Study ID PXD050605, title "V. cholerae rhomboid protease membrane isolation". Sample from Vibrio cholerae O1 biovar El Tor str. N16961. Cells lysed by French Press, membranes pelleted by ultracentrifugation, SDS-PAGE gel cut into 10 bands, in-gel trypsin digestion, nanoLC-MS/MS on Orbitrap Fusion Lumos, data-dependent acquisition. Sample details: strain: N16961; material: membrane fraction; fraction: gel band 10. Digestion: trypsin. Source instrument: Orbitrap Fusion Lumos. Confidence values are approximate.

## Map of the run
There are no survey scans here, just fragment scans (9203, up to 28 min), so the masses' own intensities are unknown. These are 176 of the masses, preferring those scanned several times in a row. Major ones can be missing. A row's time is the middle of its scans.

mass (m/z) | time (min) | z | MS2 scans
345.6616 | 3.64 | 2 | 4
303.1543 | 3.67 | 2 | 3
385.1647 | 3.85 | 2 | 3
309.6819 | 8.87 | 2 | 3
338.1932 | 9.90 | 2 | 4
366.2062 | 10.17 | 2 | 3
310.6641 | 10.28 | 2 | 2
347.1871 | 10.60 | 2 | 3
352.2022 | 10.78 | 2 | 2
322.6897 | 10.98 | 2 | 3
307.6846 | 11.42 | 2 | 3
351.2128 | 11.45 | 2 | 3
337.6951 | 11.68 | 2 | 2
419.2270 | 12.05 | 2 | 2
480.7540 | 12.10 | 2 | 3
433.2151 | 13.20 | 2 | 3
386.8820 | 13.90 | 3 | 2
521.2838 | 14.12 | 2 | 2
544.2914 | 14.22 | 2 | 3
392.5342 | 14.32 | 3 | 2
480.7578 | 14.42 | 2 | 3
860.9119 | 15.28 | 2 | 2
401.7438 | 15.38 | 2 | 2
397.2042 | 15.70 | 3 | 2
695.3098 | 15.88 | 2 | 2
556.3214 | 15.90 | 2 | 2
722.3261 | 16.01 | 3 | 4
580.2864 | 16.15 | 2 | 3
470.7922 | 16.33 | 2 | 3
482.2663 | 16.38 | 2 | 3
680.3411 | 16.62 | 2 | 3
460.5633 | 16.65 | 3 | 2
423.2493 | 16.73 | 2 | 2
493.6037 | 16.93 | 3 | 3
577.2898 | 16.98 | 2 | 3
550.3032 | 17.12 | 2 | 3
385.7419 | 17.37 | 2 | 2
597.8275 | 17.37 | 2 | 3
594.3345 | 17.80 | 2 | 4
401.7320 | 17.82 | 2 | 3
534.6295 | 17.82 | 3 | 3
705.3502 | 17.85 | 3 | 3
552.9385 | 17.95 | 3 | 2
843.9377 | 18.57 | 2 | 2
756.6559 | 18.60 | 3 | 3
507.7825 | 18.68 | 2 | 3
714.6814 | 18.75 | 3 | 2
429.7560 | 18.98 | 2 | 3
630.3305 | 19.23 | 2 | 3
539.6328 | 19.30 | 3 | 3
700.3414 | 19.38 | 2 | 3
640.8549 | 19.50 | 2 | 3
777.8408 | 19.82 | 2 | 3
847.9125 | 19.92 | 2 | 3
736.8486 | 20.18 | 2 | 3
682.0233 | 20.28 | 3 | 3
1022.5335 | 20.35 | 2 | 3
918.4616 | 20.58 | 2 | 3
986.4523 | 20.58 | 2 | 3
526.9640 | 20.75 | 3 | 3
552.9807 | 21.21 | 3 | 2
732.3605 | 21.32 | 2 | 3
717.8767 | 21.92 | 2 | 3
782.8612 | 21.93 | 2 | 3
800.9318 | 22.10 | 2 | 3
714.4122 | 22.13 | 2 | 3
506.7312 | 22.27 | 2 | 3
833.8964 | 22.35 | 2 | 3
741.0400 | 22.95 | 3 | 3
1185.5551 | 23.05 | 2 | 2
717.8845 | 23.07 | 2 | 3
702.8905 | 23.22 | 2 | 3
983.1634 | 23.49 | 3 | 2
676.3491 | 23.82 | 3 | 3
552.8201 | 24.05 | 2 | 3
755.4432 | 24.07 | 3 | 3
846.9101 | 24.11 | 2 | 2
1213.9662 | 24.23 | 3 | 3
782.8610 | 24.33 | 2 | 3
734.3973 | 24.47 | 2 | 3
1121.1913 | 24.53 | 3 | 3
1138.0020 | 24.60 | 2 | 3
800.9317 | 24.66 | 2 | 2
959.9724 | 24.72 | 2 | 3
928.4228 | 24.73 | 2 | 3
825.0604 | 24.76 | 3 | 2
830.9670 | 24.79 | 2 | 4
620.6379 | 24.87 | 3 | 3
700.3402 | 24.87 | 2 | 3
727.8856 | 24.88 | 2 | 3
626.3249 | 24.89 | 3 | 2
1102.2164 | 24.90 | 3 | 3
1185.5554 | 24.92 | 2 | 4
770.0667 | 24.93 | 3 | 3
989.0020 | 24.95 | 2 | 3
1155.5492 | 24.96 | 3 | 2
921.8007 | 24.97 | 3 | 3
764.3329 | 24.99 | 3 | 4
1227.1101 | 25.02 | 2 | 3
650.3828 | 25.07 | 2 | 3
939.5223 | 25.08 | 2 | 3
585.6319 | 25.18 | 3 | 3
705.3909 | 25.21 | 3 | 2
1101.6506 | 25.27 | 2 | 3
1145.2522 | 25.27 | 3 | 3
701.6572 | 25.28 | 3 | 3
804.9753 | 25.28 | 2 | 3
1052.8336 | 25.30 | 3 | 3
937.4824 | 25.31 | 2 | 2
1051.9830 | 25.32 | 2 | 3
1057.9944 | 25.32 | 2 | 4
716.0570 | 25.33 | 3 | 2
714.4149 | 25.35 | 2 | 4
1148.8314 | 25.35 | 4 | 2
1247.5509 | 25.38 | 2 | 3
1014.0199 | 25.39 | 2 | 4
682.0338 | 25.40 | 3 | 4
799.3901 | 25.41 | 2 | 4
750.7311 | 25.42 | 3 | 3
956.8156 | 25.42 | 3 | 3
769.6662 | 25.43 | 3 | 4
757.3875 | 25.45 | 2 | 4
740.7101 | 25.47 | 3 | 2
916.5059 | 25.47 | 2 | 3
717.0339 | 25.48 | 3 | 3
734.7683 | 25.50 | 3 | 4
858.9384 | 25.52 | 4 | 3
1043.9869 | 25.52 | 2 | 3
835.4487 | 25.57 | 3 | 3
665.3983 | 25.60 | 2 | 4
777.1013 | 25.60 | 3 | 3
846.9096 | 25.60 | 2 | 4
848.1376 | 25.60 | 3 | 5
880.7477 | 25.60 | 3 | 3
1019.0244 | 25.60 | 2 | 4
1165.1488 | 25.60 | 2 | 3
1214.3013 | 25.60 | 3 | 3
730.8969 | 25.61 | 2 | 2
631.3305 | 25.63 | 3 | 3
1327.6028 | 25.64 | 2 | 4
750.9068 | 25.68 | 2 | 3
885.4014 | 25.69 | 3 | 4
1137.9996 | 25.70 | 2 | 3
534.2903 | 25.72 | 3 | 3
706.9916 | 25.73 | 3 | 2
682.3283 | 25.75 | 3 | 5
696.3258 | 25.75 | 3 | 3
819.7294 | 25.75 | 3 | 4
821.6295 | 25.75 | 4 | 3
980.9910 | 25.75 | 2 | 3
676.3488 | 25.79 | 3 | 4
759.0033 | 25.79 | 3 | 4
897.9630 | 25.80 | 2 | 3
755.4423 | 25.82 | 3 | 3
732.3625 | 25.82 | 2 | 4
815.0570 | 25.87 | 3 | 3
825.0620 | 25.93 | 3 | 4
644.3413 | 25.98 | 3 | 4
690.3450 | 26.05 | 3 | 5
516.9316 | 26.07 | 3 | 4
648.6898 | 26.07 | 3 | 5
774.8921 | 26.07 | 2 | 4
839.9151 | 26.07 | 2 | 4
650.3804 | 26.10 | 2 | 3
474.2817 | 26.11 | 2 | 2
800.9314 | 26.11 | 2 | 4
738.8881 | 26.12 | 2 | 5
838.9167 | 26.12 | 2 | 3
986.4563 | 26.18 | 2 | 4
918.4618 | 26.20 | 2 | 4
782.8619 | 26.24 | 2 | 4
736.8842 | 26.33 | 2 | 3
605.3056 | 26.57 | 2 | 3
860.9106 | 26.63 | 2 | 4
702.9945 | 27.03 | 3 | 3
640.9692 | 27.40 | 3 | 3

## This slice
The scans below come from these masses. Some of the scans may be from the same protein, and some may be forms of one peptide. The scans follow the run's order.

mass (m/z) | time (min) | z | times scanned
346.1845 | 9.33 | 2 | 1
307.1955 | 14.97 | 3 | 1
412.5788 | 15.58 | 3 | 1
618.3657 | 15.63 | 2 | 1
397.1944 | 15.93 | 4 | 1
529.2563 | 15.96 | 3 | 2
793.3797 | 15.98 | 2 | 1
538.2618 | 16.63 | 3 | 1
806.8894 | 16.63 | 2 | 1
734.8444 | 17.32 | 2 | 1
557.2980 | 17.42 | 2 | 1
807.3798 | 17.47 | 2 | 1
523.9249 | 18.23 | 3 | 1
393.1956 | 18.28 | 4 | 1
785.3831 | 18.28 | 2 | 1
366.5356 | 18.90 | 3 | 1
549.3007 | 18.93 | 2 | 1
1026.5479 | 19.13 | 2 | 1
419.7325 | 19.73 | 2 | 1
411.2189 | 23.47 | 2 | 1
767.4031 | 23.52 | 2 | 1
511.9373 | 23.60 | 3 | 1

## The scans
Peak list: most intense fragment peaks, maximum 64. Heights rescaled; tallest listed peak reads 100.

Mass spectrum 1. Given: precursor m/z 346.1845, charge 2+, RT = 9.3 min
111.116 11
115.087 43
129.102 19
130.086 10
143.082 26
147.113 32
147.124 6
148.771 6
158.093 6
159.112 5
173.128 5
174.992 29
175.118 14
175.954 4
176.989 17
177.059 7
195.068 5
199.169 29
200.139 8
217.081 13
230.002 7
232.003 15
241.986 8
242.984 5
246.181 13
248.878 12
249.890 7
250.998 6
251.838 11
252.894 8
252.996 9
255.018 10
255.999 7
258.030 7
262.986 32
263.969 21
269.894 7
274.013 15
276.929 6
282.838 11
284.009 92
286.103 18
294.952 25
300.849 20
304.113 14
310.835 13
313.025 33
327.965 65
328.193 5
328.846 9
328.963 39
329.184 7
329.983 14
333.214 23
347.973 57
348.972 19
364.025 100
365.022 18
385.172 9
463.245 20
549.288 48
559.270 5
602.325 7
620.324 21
Fragment ions: 115.087 (a2); 129.102 (y1-H2O); 130.086 (y1-NH3); 143.082 (b2); 147.113 (y1); 246.181 (y2); 333.214 (y3); 549.288 (y5); 620.324 (y6)
First choice: AASESVK [fairly high]
Protein: Small ribosomal subunit protein uS2 (rpsB, Q9KPV2)

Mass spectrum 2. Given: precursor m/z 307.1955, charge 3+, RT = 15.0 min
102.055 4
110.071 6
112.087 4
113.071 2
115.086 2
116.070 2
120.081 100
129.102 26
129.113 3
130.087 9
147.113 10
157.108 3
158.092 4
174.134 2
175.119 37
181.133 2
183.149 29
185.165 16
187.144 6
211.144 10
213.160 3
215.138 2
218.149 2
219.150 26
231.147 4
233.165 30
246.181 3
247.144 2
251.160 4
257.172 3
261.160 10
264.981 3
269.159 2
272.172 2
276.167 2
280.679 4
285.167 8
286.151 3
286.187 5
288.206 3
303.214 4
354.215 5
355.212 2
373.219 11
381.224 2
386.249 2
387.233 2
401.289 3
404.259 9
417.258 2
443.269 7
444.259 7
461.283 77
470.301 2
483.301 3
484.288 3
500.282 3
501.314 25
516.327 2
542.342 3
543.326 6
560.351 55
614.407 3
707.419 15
Fragment ions: 112.087 (imm R-NH3); 120.081 (imm F); 129.113 (imm R); 157.108 (y1-H2O); 158.092 (y1-NH3); 175.119 (y1); 185.165 (a2); 213.160 (b2); 219.150 (internal FV-CO); 231.147 (y4 2+); 233.165 (internal LF-CO); 247.144 (internal FV); 261.160 (internal LF); 280.679 (y5 2+); 286.187 (y2-NH3); 303.214 (y2); 354.215 (y6 2+); 386.249 (y3-H2O); 387.233 (y3-NH3); 404.259 (y3); 443.269 (y4-H2O); 444.259 (y4-NH3); 461.283 (y4); 542.342 (y5-H2O); 543.326 (y5-NH3); 560.351 (y5); 707.419 (y6)
First choice: VLFVGTKR [high]
Protein: Small ribosomal subunit protein uS2 (rpsB, Q9KPV2)

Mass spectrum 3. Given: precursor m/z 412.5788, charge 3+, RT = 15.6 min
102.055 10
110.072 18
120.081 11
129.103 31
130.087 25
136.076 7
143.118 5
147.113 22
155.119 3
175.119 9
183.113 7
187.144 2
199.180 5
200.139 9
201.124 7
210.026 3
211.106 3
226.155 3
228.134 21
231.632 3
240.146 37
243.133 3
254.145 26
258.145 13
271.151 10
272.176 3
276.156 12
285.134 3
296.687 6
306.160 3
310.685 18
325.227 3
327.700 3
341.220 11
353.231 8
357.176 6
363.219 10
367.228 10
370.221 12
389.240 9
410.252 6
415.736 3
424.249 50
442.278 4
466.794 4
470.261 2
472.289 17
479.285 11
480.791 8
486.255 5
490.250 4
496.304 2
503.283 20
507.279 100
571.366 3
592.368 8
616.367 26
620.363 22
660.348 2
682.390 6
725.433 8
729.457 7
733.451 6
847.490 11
Fragment ions: 102.055 (imm E); 110.072 (imm H); 129.103 (y1-H2O); 130.087 (y1-NH3); 147.113 (y1); 200.139 (internal IN-CO); 228.134 (internal IN); 243.133 (internal LE); 254.145 (b4 2+); 258.145 (y2-H2O); 271.151 (b2); 276.156 (y2); 310.685 (b5 2+); 341.220 (internal IIN); 357.176 (internal NLE); 367.228 (b6 2+); 370.221 (b3); 389.240 (y3); 415.736 (b7-NH3 2+); 424.249 (b7 2+); 470.261 (internal INLE); 479.285 (a4); 480.791 (b8 2+); 486.255 (y4-NH3); 490.250 (b4-NH3); 503.283 (y4); 507.279 (b4); 592.368 (a5); 616.367 (y5); 620.363 (b5); 729.457 (y6); 733.451 (b6); 847.490 (b7)
First choice: NRVHIINLEK [high]
Protein: Small ribosomal subunit protein uS2 (rpsB, Q9KPV2)

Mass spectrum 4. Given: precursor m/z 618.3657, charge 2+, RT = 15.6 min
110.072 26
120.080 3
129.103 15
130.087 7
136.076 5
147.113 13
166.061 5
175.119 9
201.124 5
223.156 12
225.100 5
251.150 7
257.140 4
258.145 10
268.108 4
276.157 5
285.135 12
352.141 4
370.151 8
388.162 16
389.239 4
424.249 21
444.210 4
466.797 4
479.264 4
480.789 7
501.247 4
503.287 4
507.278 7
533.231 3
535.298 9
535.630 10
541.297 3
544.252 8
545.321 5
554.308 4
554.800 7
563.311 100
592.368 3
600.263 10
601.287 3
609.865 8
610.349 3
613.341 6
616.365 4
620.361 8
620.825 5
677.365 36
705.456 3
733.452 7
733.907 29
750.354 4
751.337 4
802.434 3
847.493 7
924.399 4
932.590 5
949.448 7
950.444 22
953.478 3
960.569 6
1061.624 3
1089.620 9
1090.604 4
The same neutral mass as scan 3, at another charge and at about the same time. The peaks in common include scan 3's b7, b7 2+, b8 2+, y1, y2, y3, y4 and y5.
Fragment ions: 110.072 (imm H); 129.103 (y1-H2O); 130.087 (y1-NH3); 147.113 (y1); 258.145 (y2-H2O); 276.157 (y2); 389.239 (y3); 424.249 (b7 2+); 480.789 (b8 2+); 503.287 (y4); 507.278 (b4); 545.321 (b9 2+); 592.368 (a5); 616.365 (y5); 620.361 (b5); 705.456 (a6); 733.452 (b6); 847.493 (b7); 960.569 (b8); 1061.624 (a9); 1089.620 (b9)
First choice: NRVHIINLEK [high]
Protein: Small ribosomal subunit protein uS2 (rpsB, Q9KPV2)

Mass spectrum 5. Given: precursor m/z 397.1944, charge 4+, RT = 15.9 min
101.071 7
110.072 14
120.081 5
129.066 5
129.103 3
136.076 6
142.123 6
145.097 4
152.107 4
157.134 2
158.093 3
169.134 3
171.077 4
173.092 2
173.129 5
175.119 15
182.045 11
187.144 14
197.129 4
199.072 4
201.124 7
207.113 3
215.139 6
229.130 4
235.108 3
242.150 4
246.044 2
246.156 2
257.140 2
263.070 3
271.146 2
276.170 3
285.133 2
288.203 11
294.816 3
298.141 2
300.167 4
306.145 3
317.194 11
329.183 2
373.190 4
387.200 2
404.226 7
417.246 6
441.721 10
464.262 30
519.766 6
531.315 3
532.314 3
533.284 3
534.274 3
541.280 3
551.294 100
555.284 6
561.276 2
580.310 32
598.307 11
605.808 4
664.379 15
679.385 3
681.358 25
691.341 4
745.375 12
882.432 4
Fragment ions: 101.071 (imm Q); 110.072 (imm H); 120.081 (imm F); 158.093 (y1-NH3); 175.119 (y1); 199.072 (b2-CH4SO); 263.070 (b2); 271.146 (y4 2+); 276.170 (y2); 294.816 (y7 3+); 373.190 (y6 2+); 387.200 (y3-NH3); 404.226 (y3); 441.721 (y7 2+); 519.766 (y9 2+); 541.280 (y4); 555.284 (y10 2+); 598.307 (y5); 605.808 (y11 2+); 745.375 (y6); 882.432 (y7)
First choice: DM[Oxidation]LTAGVHFGHQTR [high]
Protein: Small ribosomal subunit protein uS2 (rpsB, Q9KPV2)
Looks chimeric with: GAISFAAR (2+), giving 129.066 (b2); 242.150 (b3); 246.156 (y2); 317.194 (y3); 329.183 (b4); 464.262 (y4); 551.294 (y5); 664.379 (y6)

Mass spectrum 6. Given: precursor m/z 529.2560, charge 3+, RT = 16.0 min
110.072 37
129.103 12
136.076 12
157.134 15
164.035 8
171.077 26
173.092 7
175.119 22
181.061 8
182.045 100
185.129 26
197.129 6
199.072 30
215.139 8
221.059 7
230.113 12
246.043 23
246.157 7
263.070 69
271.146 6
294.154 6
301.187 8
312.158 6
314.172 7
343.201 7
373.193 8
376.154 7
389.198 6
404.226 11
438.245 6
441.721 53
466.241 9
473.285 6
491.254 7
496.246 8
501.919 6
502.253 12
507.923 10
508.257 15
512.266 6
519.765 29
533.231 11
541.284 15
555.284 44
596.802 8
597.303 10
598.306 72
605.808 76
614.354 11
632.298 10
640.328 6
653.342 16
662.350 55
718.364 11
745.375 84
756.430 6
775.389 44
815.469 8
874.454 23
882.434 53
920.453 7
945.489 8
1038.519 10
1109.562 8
Same neutral mass as scan 5, in a different charge state and at about the same time. Recurring here: scan 5's y5, y6, y6 2+, y7, y7 2+, y9 2+, y10 2+ and y11 2+.
Fragment ions: 110.072 (imm H); 173.092 (internal TA); 175.119 (y1); 197.129 (internal LT-H2O); 199.072 (b2-CH4SO); 215.139 (internal LT); 230.113 (internal QT); 263.070 (b2); 271.146 (y4 2+); 294.154 (internal GVH); 312.158 (b3-CH4SO); 373.193 (y6 2+); 376.154 (b3); 404.226 (y3); 441.721 (y7 2+); 491.254 (y8 2+); 507.923 (parent-CH4SO 3+); 508.257 (parent-CH4SO 3+ isotope); 519.765 (y9 2+); 541.284 (y4); 555.284 (y10 2+); 596.802 (y11-H2O 2+); 597.303 (y11-H2O 2+ isotope); 598.306 (y5); 605.808 (y11 2+); 640.328 (b7-CH4SO); 653.342 (y12-H2O 2+); 662.350 (y12 2+); 745.375 (y6); 882.434 (y7); 1038.519 (y9); 1109.562 (y10)
First choice: DM[Oxidation]LTAGVHFGHQTR [high]
Protein: Small ribosomal subunit protein uS2 (rpsB, Q9KPV2)

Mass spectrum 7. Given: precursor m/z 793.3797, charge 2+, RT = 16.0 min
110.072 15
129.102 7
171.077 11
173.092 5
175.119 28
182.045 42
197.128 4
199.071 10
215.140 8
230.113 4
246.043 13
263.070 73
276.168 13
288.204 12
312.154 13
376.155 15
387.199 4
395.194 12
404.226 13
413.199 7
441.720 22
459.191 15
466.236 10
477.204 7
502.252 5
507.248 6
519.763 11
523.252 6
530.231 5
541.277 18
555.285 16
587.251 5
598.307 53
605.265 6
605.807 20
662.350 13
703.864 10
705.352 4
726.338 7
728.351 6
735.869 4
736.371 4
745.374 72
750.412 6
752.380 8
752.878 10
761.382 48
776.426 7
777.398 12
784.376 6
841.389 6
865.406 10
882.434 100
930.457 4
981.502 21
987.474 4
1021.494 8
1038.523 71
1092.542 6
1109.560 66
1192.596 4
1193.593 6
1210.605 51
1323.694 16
The same neutral mass as scan 6, at another charge and at about the same time. Recurring here: that scan's y7, y7 2+, y9, y9 2+, y10, y10 2+, y11 2+ and y12 2+.
Fragment ions: 110.072 (imm H); 173.092 (internal TA); 175.119 (y1); 197.128 (internal LT-H2O); 199.071 (b2-CH4SO); 215.140 (internal LT); 230.113 (internal QT); 263.070 (b2); 276.168 (y2); 312.154 (b3-CH4SO); 376.155 (b3); 387.199 (y3-NH3); 404.226 (y3); 441.720 (y7 2+); 459.191 (b4-H2O); 477.204 (b4); 519.763 (y9 2+); 530.231 (b5-H2O); 555.285 (y10 2+); 587.251 (b6-H2O); 598.307 (y5); 605.265 (b6); 605.807 (y11 2+); 662.350 (y12 2+); 703.864 (y13-CH4SO 2+); 728.351 (y6-NH3); 735.869 (y13 2+); 736.371 (y13 2+ isotope); 745.374 (y6); 761.382 (parent-CH4SO 2+); 784.376 (parent-H2O 2+); 841.389 (b8); 865.406 (y7-NH3); 882.434 (y7); 981.502 (y8); 1021.494 (y9-NH3); 1038.523 (y9); 1092.542 (y10-NH3); 1109.560 (y10); 1192.596 (y11-H2O); 1193.593 (y11-NH3); 1210.605 (y11); 1323.694 (y12)
First choice: DM[Oxidation]LTAGVHFGHQTR [high]
Protein: Small ribosomal subunit protein uS2 (rpsB, Q9KPV2)

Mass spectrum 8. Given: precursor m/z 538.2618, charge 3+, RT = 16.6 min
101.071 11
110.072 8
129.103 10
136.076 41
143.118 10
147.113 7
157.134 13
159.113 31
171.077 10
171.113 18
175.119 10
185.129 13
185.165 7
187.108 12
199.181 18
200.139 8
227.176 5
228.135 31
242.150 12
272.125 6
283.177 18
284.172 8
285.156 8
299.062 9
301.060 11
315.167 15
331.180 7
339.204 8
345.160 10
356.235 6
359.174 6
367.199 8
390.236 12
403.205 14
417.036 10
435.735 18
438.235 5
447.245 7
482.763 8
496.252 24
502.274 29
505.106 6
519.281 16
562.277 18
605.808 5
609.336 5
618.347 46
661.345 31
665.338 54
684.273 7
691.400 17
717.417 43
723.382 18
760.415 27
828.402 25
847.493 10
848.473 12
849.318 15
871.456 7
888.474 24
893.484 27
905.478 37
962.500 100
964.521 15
Fragment ions: 101.071 (imm Q); 136.076 (imm Y); 175.119 (y1); 272.125 (b3); 367.199 (b4-H2O); 403.205 (y3); 438.235 (b5-H2O); 502.274 (y4); 665.338 (y5); 828.402 (y6)
First choice: EAALASNQYYVNNR [fairly high]
Protein: Small ribosomal subunit protein uS2 (rpsB, Q9KPV2)
Looks chimeric with: IGGMVVEGSVK (2+), giving 147.113 (y1); 171.113 (b2); 228.135 (b3); 359.174 (b4); 390.236 (y4); 519.281 (y5); 618.347 (y6); 717.417 (y7); 905.478 (y9); 962.500 (y10)

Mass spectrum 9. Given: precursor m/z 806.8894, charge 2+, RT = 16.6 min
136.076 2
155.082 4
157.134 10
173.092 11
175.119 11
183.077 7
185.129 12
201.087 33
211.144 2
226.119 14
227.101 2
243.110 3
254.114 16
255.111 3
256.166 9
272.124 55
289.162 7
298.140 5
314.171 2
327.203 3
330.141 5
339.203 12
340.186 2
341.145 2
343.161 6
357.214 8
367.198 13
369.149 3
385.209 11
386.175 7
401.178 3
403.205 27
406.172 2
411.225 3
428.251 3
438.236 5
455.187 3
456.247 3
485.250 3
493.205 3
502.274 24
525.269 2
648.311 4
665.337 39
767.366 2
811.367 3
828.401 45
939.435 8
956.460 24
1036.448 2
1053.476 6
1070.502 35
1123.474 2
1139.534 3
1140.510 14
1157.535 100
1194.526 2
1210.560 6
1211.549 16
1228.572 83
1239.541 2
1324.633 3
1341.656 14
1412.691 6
Same neutral mass as scan 8, at another charge and at about the same time. Shared peaks include scan 8's b3, y1, y3, y4, y5 and y6.
Fragment ions: 136.076 (imm Y); 157.134 (internal AL-CO); 173.092 (a2); 175.119 (y1); 183.077 (b2-H2O); 185.129 (internal AL); 201.087 (b2); 243.110 (internal NQ); 254.114 (b3-H2O); 256.166 (internal AAL); 272.124 (b3); 289.162 (y2); 327.203 (internal AALA); 330.141 (internal SNQ); 357.214 (a4); 367.198 (b4-H2O); 385.209 (b4); 386.175 (y3-NH3); 401.178 (internal ASNQ); 403.205 (y3); 406.172 (internal NQY); 428.251 (a5); 438.236 (b5-H2O); 456.247 (b5); 485.250 (y4-NH3); 493.205 (internal SNQY); 502.274 (y4); 525.269 (b6-H2O); 648.311 (y5-NH3); 665.337 (y5); 767.366 (b8-H2O); 811.367 (y6-NH3); 828.401 (y6); 939.435 (y7-NH3); 956.460 (y7); 1053.476 (y8-NH3); 1070.502 (y8); 1139.534 (y9-H2O); 1140.510 (y9-NH3); 1157.535 (y9); 1211.549 (y10-NH3); 1228.572 (y10); 1341.656 (y11); 1412.691 (y12)
First choice: EAALASNQYYVNNR [high]
Protein: Small ribosomal subunit protein uS2 (rpsB, Q9KPV2)

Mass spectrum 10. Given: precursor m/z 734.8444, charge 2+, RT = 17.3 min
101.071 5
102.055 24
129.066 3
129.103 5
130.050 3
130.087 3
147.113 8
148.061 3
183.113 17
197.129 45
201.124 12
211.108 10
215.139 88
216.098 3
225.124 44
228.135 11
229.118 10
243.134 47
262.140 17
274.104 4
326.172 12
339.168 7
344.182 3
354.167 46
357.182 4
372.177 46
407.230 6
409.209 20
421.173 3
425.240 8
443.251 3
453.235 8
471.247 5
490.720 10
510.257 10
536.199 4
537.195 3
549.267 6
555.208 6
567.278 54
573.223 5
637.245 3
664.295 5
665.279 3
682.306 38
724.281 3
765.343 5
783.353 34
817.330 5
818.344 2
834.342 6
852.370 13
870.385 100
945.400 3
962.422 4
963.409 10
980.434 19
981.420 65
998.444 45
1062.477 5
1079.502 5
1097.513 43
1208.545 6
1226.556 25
Fragment ions: 101.071 (imm Q); 102.055 (a1); 129.103 (y1-H2O); 130.087 (y1-NH3); 147.113 (y1); 201.124 (internal EV-CO); 211.108 (internal EV-H2O); 215.139 (a2); 216.098 (internal QS); 225.124 (b2-H2O); 228.135 (internal VQ); 229.118 (internal EV); 243.134 (b2); 262.140 (y2); 274.104 (internal TDG); 344.182 (a3); 354.167 (b3-H2O); 372.177 (b3); 409.209 (y3); 421.173 (internal DGTF); 443.251 (a4); 453.235 (b4-H2O); 471.247 (b4); 490.720 (y9-H2O 2+); 510.257 (y4); 567.278 (y5); 664.295 (y6-H2O); 665.279 (y6-NH3); 682.306 (y6); 765.343 (y7-H2O); 783.353 (y7); 852.370 (y8-H2O); 870.385 (y8); 980.434 (y9-H2O); 981.420 (y9-NH3); 998.444 (y9); 1079.502 (y10-H2O); 1097.513 (y10); 1208.545 (y11-H2O); 1226.556 (y11)
First choice: ELEVQSTDGTFDK [high]
Protein: Small ribosomal subunit protein uS2 (rpsB, Q9KPV2)

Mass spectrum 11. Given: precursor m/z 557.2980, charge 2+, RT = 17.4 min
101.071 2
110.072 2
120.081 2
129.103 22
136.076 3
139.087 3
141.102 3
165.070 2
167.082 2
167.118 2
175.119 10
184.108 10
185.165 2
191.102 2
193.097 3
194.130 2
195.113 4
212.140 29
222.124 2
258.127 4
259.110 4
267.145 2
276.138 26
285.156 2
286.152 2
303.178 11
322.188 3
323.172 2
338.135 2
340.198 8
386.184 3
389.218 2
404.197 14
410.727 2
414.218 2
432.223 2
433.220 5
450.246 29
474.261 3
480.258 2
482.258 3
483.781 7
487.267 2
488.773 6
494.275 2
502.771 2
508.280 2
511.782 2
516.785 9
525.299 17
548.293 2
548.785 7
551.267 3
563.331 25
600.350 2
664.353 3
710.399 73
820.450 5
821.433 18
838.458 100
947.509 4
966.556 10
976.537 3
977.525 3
Fragment ions: 101.071 (imm Q); 120.081 (imm F); 175.119 (y1); 212.140 (b2-CH4SO); 258.127 (b2-H2O); 259.110 (b2-NH3); 276.138 (b2); 286.152 (y3-NH3); 303.178 (y3); 340.198 (b3-CH4SO); 386.184 (b3-H2O); 389.218 (internal QFI); 404.197 (b3); 433.220 (y4-NH3); 450.246 (y4); 483.781 (y8 2+); 487.267 (b4-CH4SO); 525.299 (parent-CH4SO 2+); 548.293 (parent-H2O 2+); 548.785 (parent-NH3 2+); 551.267 (b4); 563.331 (y5); 600.350 (b5-CH4SO); 664.353 (b5); 710.399 (y6); 821.433 (y7-NH3); 838.458 (y7); 966.556 (y8)
First choice: M[Oxidation]KQFIFGAR [high]
Protein: Small ribosomal subunit protein uS2 (rpsB, Q9KPV2)

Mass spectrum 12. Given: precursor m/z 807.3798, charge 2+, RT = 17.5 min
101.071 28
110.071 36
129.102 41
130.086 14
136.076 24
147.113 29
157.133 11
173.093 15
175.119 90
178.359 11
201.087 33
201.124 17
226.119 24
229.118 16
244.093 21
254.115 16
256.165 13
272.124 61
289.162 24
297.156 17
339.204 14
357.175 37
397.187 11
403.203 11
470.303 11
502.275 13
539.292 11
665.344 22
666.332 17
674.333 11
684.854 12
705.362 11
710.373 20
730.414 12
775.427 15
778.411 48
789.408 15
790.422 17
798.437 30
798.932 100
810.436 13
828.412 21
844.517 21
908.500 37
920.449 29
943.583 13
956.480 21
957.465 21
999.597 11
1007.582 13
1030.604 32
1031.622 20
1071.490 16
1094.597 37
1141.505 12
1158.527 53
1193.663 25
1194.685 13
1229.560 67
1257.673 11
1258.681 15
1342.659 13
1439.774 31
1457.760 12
Relative to scan 9, the neutral mass is about 0.98 Da heavier. Shared peaks include scan 9's b2, b3, y1, y2, y3, y4, y5 and y6. Moved by the same mass: that scan's y8 to 1071.490, y9 to 1158.527, y10 to 1229.560, y11 to 1342.659.
Fragment ions: 101.071 (imm Q); 136.076 (imm Y); 173.093 (a2); 175.119 (y1); 201.087 (b2); 254.115 (b3-H2O); 256.165 (internal AAL); 272.124 (b3); 289.162 (y2); 403.203 (y3); 502.275 (y4); 665.344 (y5); 828.412 (y6); 1071.490 (y8); 1141.505 (y9-NH3); 1158.527 (y9); 1229.560 (y10); 1342.659 (y11)
First choice: EAALASN[Deamidated]QYYVNNR [low]; else EAALASNQ[Deamidated]YYVNNR [low]
Positional isomers that this scan does not fully resolve.
Protein: Small ribosomal subunit protein uS2 (rpsB, Q9KPV2)

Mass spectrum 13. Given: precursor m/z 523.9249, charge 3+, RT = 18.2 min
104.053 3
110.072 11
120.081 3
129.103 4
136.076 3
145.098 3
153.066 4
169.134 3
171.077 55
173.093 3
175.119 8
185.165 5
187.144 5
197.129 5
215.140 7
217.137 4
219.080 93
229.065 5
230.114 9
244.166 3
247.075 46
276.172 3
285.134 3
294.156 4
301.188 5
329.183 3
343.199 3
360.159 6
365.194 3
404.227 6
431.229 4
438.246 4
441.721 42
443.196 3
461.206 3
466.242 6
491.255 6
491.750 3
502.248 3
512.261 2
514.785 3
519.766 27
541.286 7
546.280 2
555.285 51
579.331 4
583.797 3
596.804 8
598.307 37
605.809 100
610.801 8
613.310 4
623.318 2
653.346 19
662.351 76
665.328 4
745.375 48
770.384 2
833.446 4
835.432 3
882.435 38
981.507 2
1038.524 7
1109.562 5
Against scan 7, the neutral mass is about 15.99 Da lighter. Recurring here: that scan's y7 2+, y8, y9, y9 2+, y10, y10 2+, y11 2+ and y12 2+. Shifted by that mass: that scan's b2 to 247.075, b3 to 360.159, b4 to 461.206.
Fragment ions: 104.053 (imm M); 110.072 (imm H); 120.081 (imm F); 145.098 (internal TA-CO); 173.093 (internal TA); 175.119 (y1); 187.144 (internal LT-CO); 197.129 (internal LT-H2O); 215.140 (internal LT); 219.080 (a2); 229.065 (b2-H2O); 230.114 (internal QT); 247.075 (b2); 285.134 (internal HF); 294.156 (internal GVH); 329.183 (internal TAGV); 343.199 (internal LTAG); 360.159 (b3); 365.194 (internal AGVH); 404.227 (y3); 441.721 (y7 2+); 443.196 (b4-H2O); 461.206 (b4); 491.255 (y8 2+); 519.766 (y9 2+); 541.286 (y4); 546.280 (y10-H2O 2+); 555.285 (y10 2+); 596.804 (y11-H2O 2+); 598.307 (y5); 605.809 (y11 2+); 653.346 (y12-H2O 2+); 662.351 (y12 2+); 745.375 (y6); 882.435 (y7); 981.507 (y8); 1038.524 (y9); 1109.562 (y10)
First choice: DMLTAGVHFGHQTR [high]
Protein: Small ribosomal subunit protein uS2 (rpsB, Q9KPV2)

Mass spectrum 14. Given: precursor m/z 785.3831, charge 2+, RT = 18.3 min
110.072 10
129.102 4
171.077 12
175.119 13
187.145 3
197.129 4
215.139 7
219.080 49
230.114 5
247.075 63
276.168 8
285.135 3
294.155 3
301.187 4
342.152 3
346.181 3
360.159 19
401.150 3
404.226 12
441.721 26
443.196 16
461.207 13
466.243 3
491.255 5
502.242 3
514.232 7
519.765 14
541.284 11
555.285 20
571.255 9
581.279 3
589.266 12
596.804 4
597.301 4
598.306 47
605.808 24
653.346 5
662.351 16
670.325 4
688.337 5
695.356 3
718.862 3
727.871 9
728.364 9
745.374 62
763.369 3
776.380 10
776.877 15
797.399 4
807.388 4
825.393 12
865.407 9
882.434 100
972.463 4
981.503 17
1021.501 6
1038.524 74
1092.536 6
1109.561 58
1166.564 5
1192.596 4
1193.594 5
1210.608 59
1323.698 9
Same neutral mass as scan 13, in a different charge state and at about the same time. Shared peaks include scan 13's y8, y8 2+, y9, y9 2+, y10, y10 2+, y11 2+ and y12 2+.
Fragment ions: 110.072 (imm H); 175.119 (y1); 187.145 (internal LT-CO); 197.129 (internal LT-H2O); 215.139 (internal LT); 219.080 (a2); 230.114 (internal QT); 247.075 (b2); 276.168 (y2); 285.135 (internal HF); 294.155 (internal GVH); 342.152 (b3-H2O); 346.181 (internal MLT); 360.159 (b3); 404.226 (y3); 441.721 (y7 2+); 443.196 (b4-H2O); 461.207 (b4); 491.255 (y8 2+); 514.232 (b5-H2O); 519.765 (y9 2+); 541.284 (y4); 555.285 (y10 2+); 571.255 (b6-H2O); 581.279 (y5-NH3); 589.266 (b6); 596.804 (y11-H2O 2+); 597.301 (y11-NH3 2+); 598.306 (y5); 605.808 (y11 2+); 653.346 (y12-H2O 2+); 662.351 (y12 2+); 670.325 (b7-H2O); 688.337 (b7); 718.862 (y13-H2O 2+); 727.871 (y13 2+); 745.374 (y6); 776.380 (parent-H2O 2+); 776.877 (parent-NH3 2+); 797.399 (a8); 807.388 (b8-H2O); 825.393 (b8); 865.407 (y7-NH3); 882.434 (y7); 972.463 (b9); 981.503 (y8); 1021.501 (y9-NH3); 1038.524 (y9); 1092.536 (y10-NH3); 1109.561 (y10); 1192.596 (y11-H2O); 1193.594 (y11-NH3); 1210.608 (y11); 1323.698 (y12)
First choice: DMLTAGVHFGHQTR [high]
Protein: Small ribosomal subunit protein uS2 (rpsB, Q9KPV2)

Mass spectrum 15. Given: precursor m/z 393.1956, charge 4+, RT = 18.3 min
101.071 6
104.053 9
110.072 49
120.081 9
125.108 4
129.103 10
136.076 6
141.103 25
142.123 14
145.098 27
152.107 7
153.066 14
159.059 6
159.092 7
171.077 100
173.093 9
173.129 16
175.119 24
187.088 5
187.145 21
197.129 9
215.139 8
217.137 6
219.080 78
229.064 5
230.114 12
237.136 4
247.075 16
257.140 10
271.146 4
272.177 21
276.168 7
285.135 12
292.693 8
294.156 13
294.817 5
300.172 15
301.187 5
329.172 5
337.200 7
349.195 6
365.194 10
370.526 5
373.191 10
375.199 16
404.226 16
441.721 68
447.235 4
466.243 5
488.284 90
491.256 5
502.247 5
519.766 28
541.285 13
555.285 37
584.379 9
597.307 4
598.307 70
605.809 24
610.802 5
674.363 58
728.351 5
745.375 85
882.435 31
Same neutral mass as scan 13, in a different charge state and at about the same time. The peaks in common include that scan's y5, y6, y7, y7 2+, y8 2+, y9 2+, y10 2+ and y11 2+.
Fragment ions: 101.071 (imm Q); 104.053 (imm M); 110.072 (imm H); 120.081 (imm F); 145.098 (internal TA-CO); 173.093 (internal TA); 175.119 (y1); 187.145 (internal LT-CO); 197.129 (internal LT-H2O); 215.139 (internal LT); 219.080 (a2); 229.064 (b2-H2O); 230.114 (internal QT); 237.136 (internal VH); 247.075 (b2); 257.140 (internal HF-CO); 271.146 (y4 2+); 276.168 (y2); 285.135 (internal HF); 294.156 (internal GVH); 294.817 (y7 3+); 365.194 (internal AGVH); 370.526 (y10 3+); 373.191 (y6 2+); 404.226 (y3); 441.721 (y7 2+); 491.256 (y8 2+); 519.766 (y9 2+); 541.285 (y4); 555.285 (y10 2+); 598.307 (y5); 605.809 (y11 2+); 728.351 (y6-NH3); 745.375 (y6); 882.435 (y7)
First choice: DMLTAGVHFGHQTR [high]
Protein: Small ribosomal subunit protein uS2 (rpsB, Q9KPV2)

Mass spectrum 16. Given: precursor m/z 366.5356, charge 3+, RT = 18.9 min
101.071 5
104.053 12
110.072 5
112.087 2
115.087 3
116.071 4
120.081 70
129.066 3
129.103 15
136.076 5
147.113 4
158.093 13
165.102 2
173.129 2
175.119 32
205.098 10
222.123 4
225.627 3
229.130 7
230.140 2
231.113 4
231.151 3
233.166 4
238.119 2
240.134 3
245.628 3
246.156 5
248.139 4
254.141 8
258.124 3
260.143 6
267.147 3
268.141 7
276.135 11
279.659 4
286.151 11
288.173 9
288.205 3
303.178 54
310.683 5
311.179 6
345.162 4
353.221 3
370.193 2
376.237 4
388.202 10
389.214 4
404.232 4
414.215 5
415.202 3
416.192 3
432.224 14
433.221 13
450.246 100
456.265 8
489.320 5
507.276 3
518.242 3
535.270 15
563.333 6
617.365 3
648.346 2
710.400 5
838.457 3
Against scan 11, this peptide measures about 16.00 Da lighter. The peaks in common include that scan's y1, y3, y4, y5, y6 and y7. Shifted by that mass: scan 11's b2 to 260.143, b3 to 388.202, b4 to 535.270.
Fragment ions: 101.071 (imm Q); 104.053 (imm M); 112.087 (imm R-NH3); 120.081 (imm F); 129.066 (internal GA); 158.093 (y1-NH3); 175.119 (y1); 205.098 (internal FG); 225.627 (y4 2+); 229.130 (y2-NH3); 246.156 (y2); 248.139 (internal QF-CO); 260.143 (b2); 268.141 (b4 2+); 276.135 (internal QF); 286.151 (y3-NH3); 303.178 (y3); 370.193 (b3-H2O); 388.202 (b3); 389.214 (b6-H2O 2+); 404.232 (internal KQF); 433.221 (y4-NH3); 450.246 (y4); 507.276 (a4); 518.242 (b4-NH3); 535.270 (b4); 563.333 (y5); 710.400 (y6); 838.457 (y7)
First choice: MKQFIFGAR [high]
Protein: Small ribosomal subunit protein uS2 (rpsB, Q9KPV2)

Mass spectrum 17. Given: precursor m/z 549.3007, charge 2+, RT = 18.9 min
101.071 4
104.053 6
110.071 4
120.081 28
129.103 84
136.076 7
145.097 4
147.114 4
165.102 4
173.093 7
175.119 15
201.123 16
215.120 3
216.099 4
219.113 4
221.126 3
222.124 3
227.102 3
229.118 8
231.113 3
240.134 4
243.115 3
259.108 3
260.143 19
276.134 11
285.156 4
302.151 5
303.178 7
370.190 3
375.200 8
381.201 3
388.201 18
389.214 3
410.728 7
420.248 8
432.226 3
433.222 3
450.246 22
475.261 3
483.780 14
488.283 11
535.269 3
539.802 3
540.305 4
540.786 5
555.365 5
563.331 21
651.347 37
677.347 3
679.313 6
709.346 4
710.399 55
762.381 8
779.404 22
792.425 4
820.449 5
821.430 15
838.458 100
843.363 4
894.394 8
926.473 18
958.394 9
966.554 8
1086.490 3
The same neutral mass as scan 16, in a different charge state and at about the same time. Recurring here: scan 16's b3, b4, y1, y3, y4, y5, y6 and y7.
Fragment ions: 101.071 (imm Q); 104.053 (imm M); 120.081 (imm F); 175.119 (y1); 243.115 (b2-NH3); 260.143 (b2); 276.134 (internal QF); 303.178 (y3); 370.190 (b3-H2O); 388.201 (b3); 389.214 (b6-H2O 2+); 433.222 (y4-NH3); 450.246 (y4); 483.780 (y8 2+); 535.269 (b4); 540.786 (parent-NH3 2+); 563.331 (y5); 710.399 (y6); 821.430 (y7-NH3); 838.458 (y7); 966.554 (y8)
First choice: MKQFIFGAR [high]
Protein: Small ribosomal subunit protein uS2 (rpsB, Q9KPV2)

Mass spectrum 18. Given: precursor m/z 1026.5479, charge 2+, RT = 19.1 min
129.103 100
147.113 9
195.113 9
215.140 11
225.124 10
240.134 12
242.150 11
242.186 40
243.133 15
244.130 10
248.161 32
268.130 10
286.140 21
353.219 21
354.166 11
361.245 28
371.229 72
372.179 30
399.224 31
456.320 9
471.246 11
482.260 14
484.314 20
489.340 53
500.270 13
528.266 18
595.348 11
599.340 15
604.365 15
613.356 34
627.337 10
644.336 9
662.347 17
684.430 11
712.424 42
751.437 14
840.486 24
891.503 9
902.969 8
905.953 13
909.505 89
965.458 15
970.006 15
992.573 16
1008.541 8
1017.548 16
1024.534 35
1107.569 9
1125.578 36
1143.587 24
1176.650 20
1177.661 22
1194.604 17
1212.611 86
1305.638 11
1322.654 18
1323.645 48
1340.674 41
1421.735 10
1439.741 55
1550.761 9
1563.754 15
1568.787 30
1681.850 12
Fragment ions: 129.103 (y1-H2O); 147.113 (y1); 215.140 (internal LT); 225.124 (internal EL-H2O); 242.186 (b2); 243.133 (internal EL); 244.130 (internal DK); 248.161 (y2); 353.219 (b3-H2O); 354.166 (internal ELE-H2O); 361.245 (y3); 371.229 (b3); 372.179 (internal ELE); 456.320 (a4); 471.246 (internal ELEV); 484.314 (b4); 489.340 (y4); 500.270 (internal KELE); 595.348 (b5-H2O); 604.365 (y5); 613.356 (b5); 684.430 (a6); 712.424 (b6); 751.437 (y6); 840.486 (b7); 891.503 (y8-H2O); 902.969 (b16 2+); 905.953 (y16 2+); 909.505 (y8); 970.006 (y17 2+); 1017.548 (parent-H2O 2+); 1024.534 (y9); 1107.569 (y10-H2O); 1125.578 (y10); 1143.587 (b10); 1194.604 (y11-H2O); 1212.611 (y11); 1322.654 (y12-H2O); 1323.645 (y12-NH3); 1340.674 (y12); 1421.735 (y13-H2O); 1439.741 (y13); 1550.761 (y14-H2O); 1563.754 (b14); 1568.787 (y14); 1681.850 (y15)
First choice: LKELEVQSTDGTFDKLTK [high]
Protein: Small ribosomal subunit protein uS2 (rpsB, Q9KPV2)

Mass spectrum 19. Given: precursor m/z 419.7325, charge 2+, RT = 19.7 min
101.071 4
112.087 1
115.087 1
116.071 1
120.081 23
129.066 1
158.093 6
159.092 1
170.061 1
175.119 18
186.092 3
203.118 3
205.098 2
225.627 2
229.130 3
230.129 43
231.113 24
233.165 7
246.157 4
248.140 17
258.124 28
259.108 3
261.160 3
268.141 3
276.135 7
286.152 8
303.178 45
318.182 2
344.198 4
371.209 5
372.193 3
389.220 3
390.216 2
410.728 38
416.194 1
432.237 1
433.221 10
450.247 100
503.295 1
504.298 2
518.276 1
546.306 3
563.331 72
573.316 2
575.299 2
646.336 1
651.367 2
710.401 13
Compared with scan 16, this peptide measures about 259.13 Da lighter. Recurring here: scan 16's y1, y2, y3, y4, y4 2+, y5 and y6. Moved by the same mass: scan 16's b4 to 276.135 (b2 here).
Fragment ions: 101.071 (a1); 112.087 (imm R-NH3); 120.081 (imm F); 129.066 (internal GA); 158.093 (y1-NH3); 175.119 (y1); 205.098 (internal FG); 225.627 (y4 2+); 229.130 (y2-NH3); 233.165 (internal FI-CO); 246.157 (y2); 248.140 (a2); 258.124 (b2-H2O); 259.108 (b2-NH3); 261.160 (internal FI); 276.135 (b2); 286.152 (y3-NH3); 303.178 (y3); 318.182 (internal IFG); 371.209 (b3-H2O); 372.193 (b3-NH3); 389.220 (b3); 410.728 (parent-H2O 2+); 432.237 (y4-H2O); 433.221 (y4-NH3); 450.247 (y4); 518.276 (b4-H2O); 546.306 (y5-NH3); 563.331 (y5); 575.299 (b5-H2O); 646.336 (b6-H2O); 710.401 (y6)
First choice: QFIFGAR [high]
Protein: Small ribosomal subunit protein uS2 (rpsB, Q9KPV2)

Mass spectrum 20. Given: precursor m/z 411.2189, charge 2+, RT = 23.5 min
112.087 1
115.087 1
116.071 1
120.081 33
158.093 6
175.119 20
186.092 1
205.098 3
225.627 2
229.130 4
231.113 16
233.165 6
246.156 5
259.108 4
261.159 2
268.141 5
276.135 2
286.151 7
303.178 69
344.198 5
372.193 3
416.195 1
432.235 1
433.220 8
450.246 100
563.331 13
Relative to scan 19, the neutral mass is about 17.03 Da lighter. Recurring here: scan 19's y1, y2, y3, y4, y4 2+ and y5. Shifted by that mass: that scan's b2 to 259.108, b3 to 372.193.
Fragment ions: 112.087 (imm R-NH3); 120.081 (imm F); 158.093 (y1-NH3); 175.119 (y1); 205.098 (internal FG); 225.627 (y4 2+); 229.130 (y2-NH3); 231.113 (a2); 233.165 (internal FI-CO); 246.156 (y2); 259.108 (b2); 261.159 (internal FI); 276.135 (internal FGA); 286.151 (y3-NH3); 303.178 (y3); 344.198 (a3); 372.193 (b3); 432.235 (y4-H2O); 433.220 (y4-NH3); 450.246 (y4); 563.331 (y5)
First choice: [Gln->pyro-Glu]-QFIFGAR [high]
Protein: Small ribosomal subunit protein uS2 (rpsB, Q9KPV2)

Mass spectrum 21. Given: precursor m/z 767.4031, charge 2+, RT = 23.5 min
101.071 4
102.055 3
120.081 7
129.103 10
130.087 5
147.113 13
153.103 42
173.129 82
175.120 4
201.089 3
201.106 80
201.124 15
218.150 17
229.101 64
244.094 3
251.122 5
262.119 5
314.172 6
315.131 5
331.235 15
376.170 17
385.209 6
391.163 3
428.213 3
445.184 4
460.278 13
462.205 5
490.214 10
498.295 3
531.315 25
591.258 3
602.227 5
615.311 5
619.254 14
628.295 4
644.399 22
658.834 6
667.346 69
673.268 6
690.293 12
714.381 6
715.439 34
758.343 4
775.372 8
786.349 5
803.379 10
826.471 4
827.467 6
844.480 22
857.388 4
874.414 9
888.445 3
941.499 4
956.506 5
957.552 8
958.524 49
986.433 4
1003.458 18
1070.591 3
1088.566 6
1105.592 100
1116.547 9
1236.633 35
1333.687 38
Fragment ions: 102.055 (imm E); 120.081 (imm F); 129.103 (y1-H2O); 130.087 (y1-NH3); 147.113 (y1); 173.129 (a2); 201.089 (internal EA); 201.106 (internal PM-CO); 201.124 (b2); 218.150 (y2); 229.101 (internal PM); 244.094 (internal NE); 262.119 (internal FN); 314.172 (internal EAL); 315.131 (internal NEA); 331.235 (y3); 376.170 (internal PMF); 385.209 (internal EALA); 391.163 (internal FNE); 428.213 (internal NEAL); 460.278 (y4); 490.214 (internal PMFN); 531.315 (y5); 619.254 (internal PMFNE); 644.399 (y6); 658.834 (y12-NH3 2+); 667.346 (y12 2+); 690.293 (internal PMFNEA); 715.439 (y7); 826.471 (y8-H2O); 844.480 (y8); 941.499 (y9-NH3); 958.524 (y9); 1088.566 (y10-NH3); 1105.592 (y10); 1236.633 (y11); 1333.687 (y12)
First choice: TVPMFNEALAELAK [high]
Protein: Small ribosomal subunit protein uS2 (rpsB, Q9KPV2)

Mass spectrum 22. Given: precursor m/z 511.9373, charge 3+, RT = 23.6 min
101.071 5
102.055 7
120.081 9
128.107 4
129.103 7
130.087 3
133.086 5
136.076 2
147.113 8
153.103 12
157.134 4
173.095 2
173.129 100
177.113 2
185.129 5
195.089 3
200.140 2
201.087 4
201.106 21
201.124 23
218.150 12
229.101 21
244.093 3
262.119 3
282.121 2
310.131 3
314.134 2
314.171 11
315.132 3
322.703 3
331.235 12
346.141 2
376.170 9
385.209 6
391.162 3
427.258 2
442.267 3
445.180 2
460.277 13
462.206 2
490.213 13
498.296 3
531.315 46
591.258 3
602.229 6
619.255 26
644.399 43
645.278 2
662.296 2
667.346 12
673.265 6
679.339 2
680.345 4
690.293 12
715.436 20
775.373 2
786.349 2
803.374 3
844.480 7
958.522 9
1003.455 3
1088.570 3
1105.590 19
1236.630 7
Same neutral mass as scan 21, in a different charge state and at about the same time. Shared peaks include scan 21's y5, y6, y7, y8, y9, y10, y11 and y12 2+.
Fragment ions: 102.055 (imm E); 120.081 (imm F); 129.103 (y1-H2O); 130.087 (y1-NH3); 147.113 (y1); 157.134 (internal AL-CO); 173.129 (a2); 185.129 (internal AL); 200.140 (y2-H2O); 201.087 (internal EA); 201.106 (internal PM-CO); 201.124 (b2); 218.150 (y2); 229.101 (internal PM); 244.093 (internal NE); 262.119 (internal FN); 314.171 (internal EAL); 315.132 (internal NEA); 322.703 (y6 2+); 331.235 (y3); 376.170 (internal PMF); 385.209 (internal EALA); 391.162 (internal FNE); 427.258 (internal LAEL); 442.267 (y4-H2O); 460.277 (y4); 490.213 (internal PMFN); 531.315 (y5); 619.255 (internal PMFNE); 644.399 (y6); 667.346 (y12 2+); 690.293 (internal PMFNEA); 715.436 (y7); 844.480 (y8); 958.522 (y9); 1088.570 (y10-NH3); 1105.590 (y10); 1236.630 (y11)
First choice: TVPMFNEALAELAK [high]
Protein: Small ribosomal subunit protein uS2 (rpsB, Q9KPV2)

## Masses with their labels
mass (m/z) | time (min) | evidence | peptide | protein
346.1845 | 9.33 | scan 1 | AASESVK | rpsB
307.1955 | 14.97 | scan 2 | VLFVGTKR | rpsB
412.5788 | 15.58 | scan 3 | NRVHIINLEK | rpsB
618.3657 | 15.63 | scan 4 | NRVHIINLEK | rpsB
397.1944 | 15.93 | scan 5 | DM[Oxidation]LTAGVHFGHQTR | rpsB
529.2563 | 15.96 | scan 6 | DM[Oxidation]LTAGVHFGHQTR | rpsB
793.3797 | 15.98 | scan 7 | DM[Oxidation]LTAGVHFGHQTR | rpsB
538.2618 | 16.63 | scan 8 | EAALASNQYYVNNR | rpsB
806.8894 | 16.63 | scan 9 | EAALASNQYYVNNR | rpsB
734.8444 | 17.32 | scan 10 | ELEVQSTDGTFDK | rpsB
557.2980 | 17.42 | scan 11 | M[Oxidation]KQFIFGAR | rpsB
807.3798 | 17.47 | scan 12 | EAALASN[Deamidated]QYYVNNR (site uncertain) | rpsB
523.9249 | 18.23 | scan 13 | DMLTAGVHFGHQTR | rpsB
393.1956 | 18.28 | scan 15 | DMLTAGVHFGHQTR | rpsB
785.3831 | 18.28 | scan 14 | DMLTAGVHFGHQTR | rpsB
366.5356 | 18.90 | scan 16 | MKQFIFGAR | rpsB
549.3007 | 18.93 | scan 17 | MKQFIFGAR | rpsB
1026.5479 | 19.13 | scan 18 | LKELEVQSTDGTFDKLTK | rpsB
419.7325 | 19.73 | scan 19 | QFIFGAR | rpsB
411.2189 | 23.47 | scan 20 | [Gln->pyro-Glu]-QFIFGAR | rpsB
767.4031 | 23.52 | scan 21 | TVPMFNEALAELAK | rpsB
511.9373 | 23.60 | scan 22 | TVPMFNEALAELAK | rpsB

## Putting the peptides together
- Scans 1, 2, 3, 4, 5, 6, 7, 8, 9, 10, 11, 12, 13, 14, 15, 16, 17, 18, 19, 20, 21 and 22: 10 peptides of Small ribosomal subunit protein uS2 (rpsB, Q9KPV2). These scans cover residues 8-21, 27-59, 67-95 and 114-131 of its 242 residues.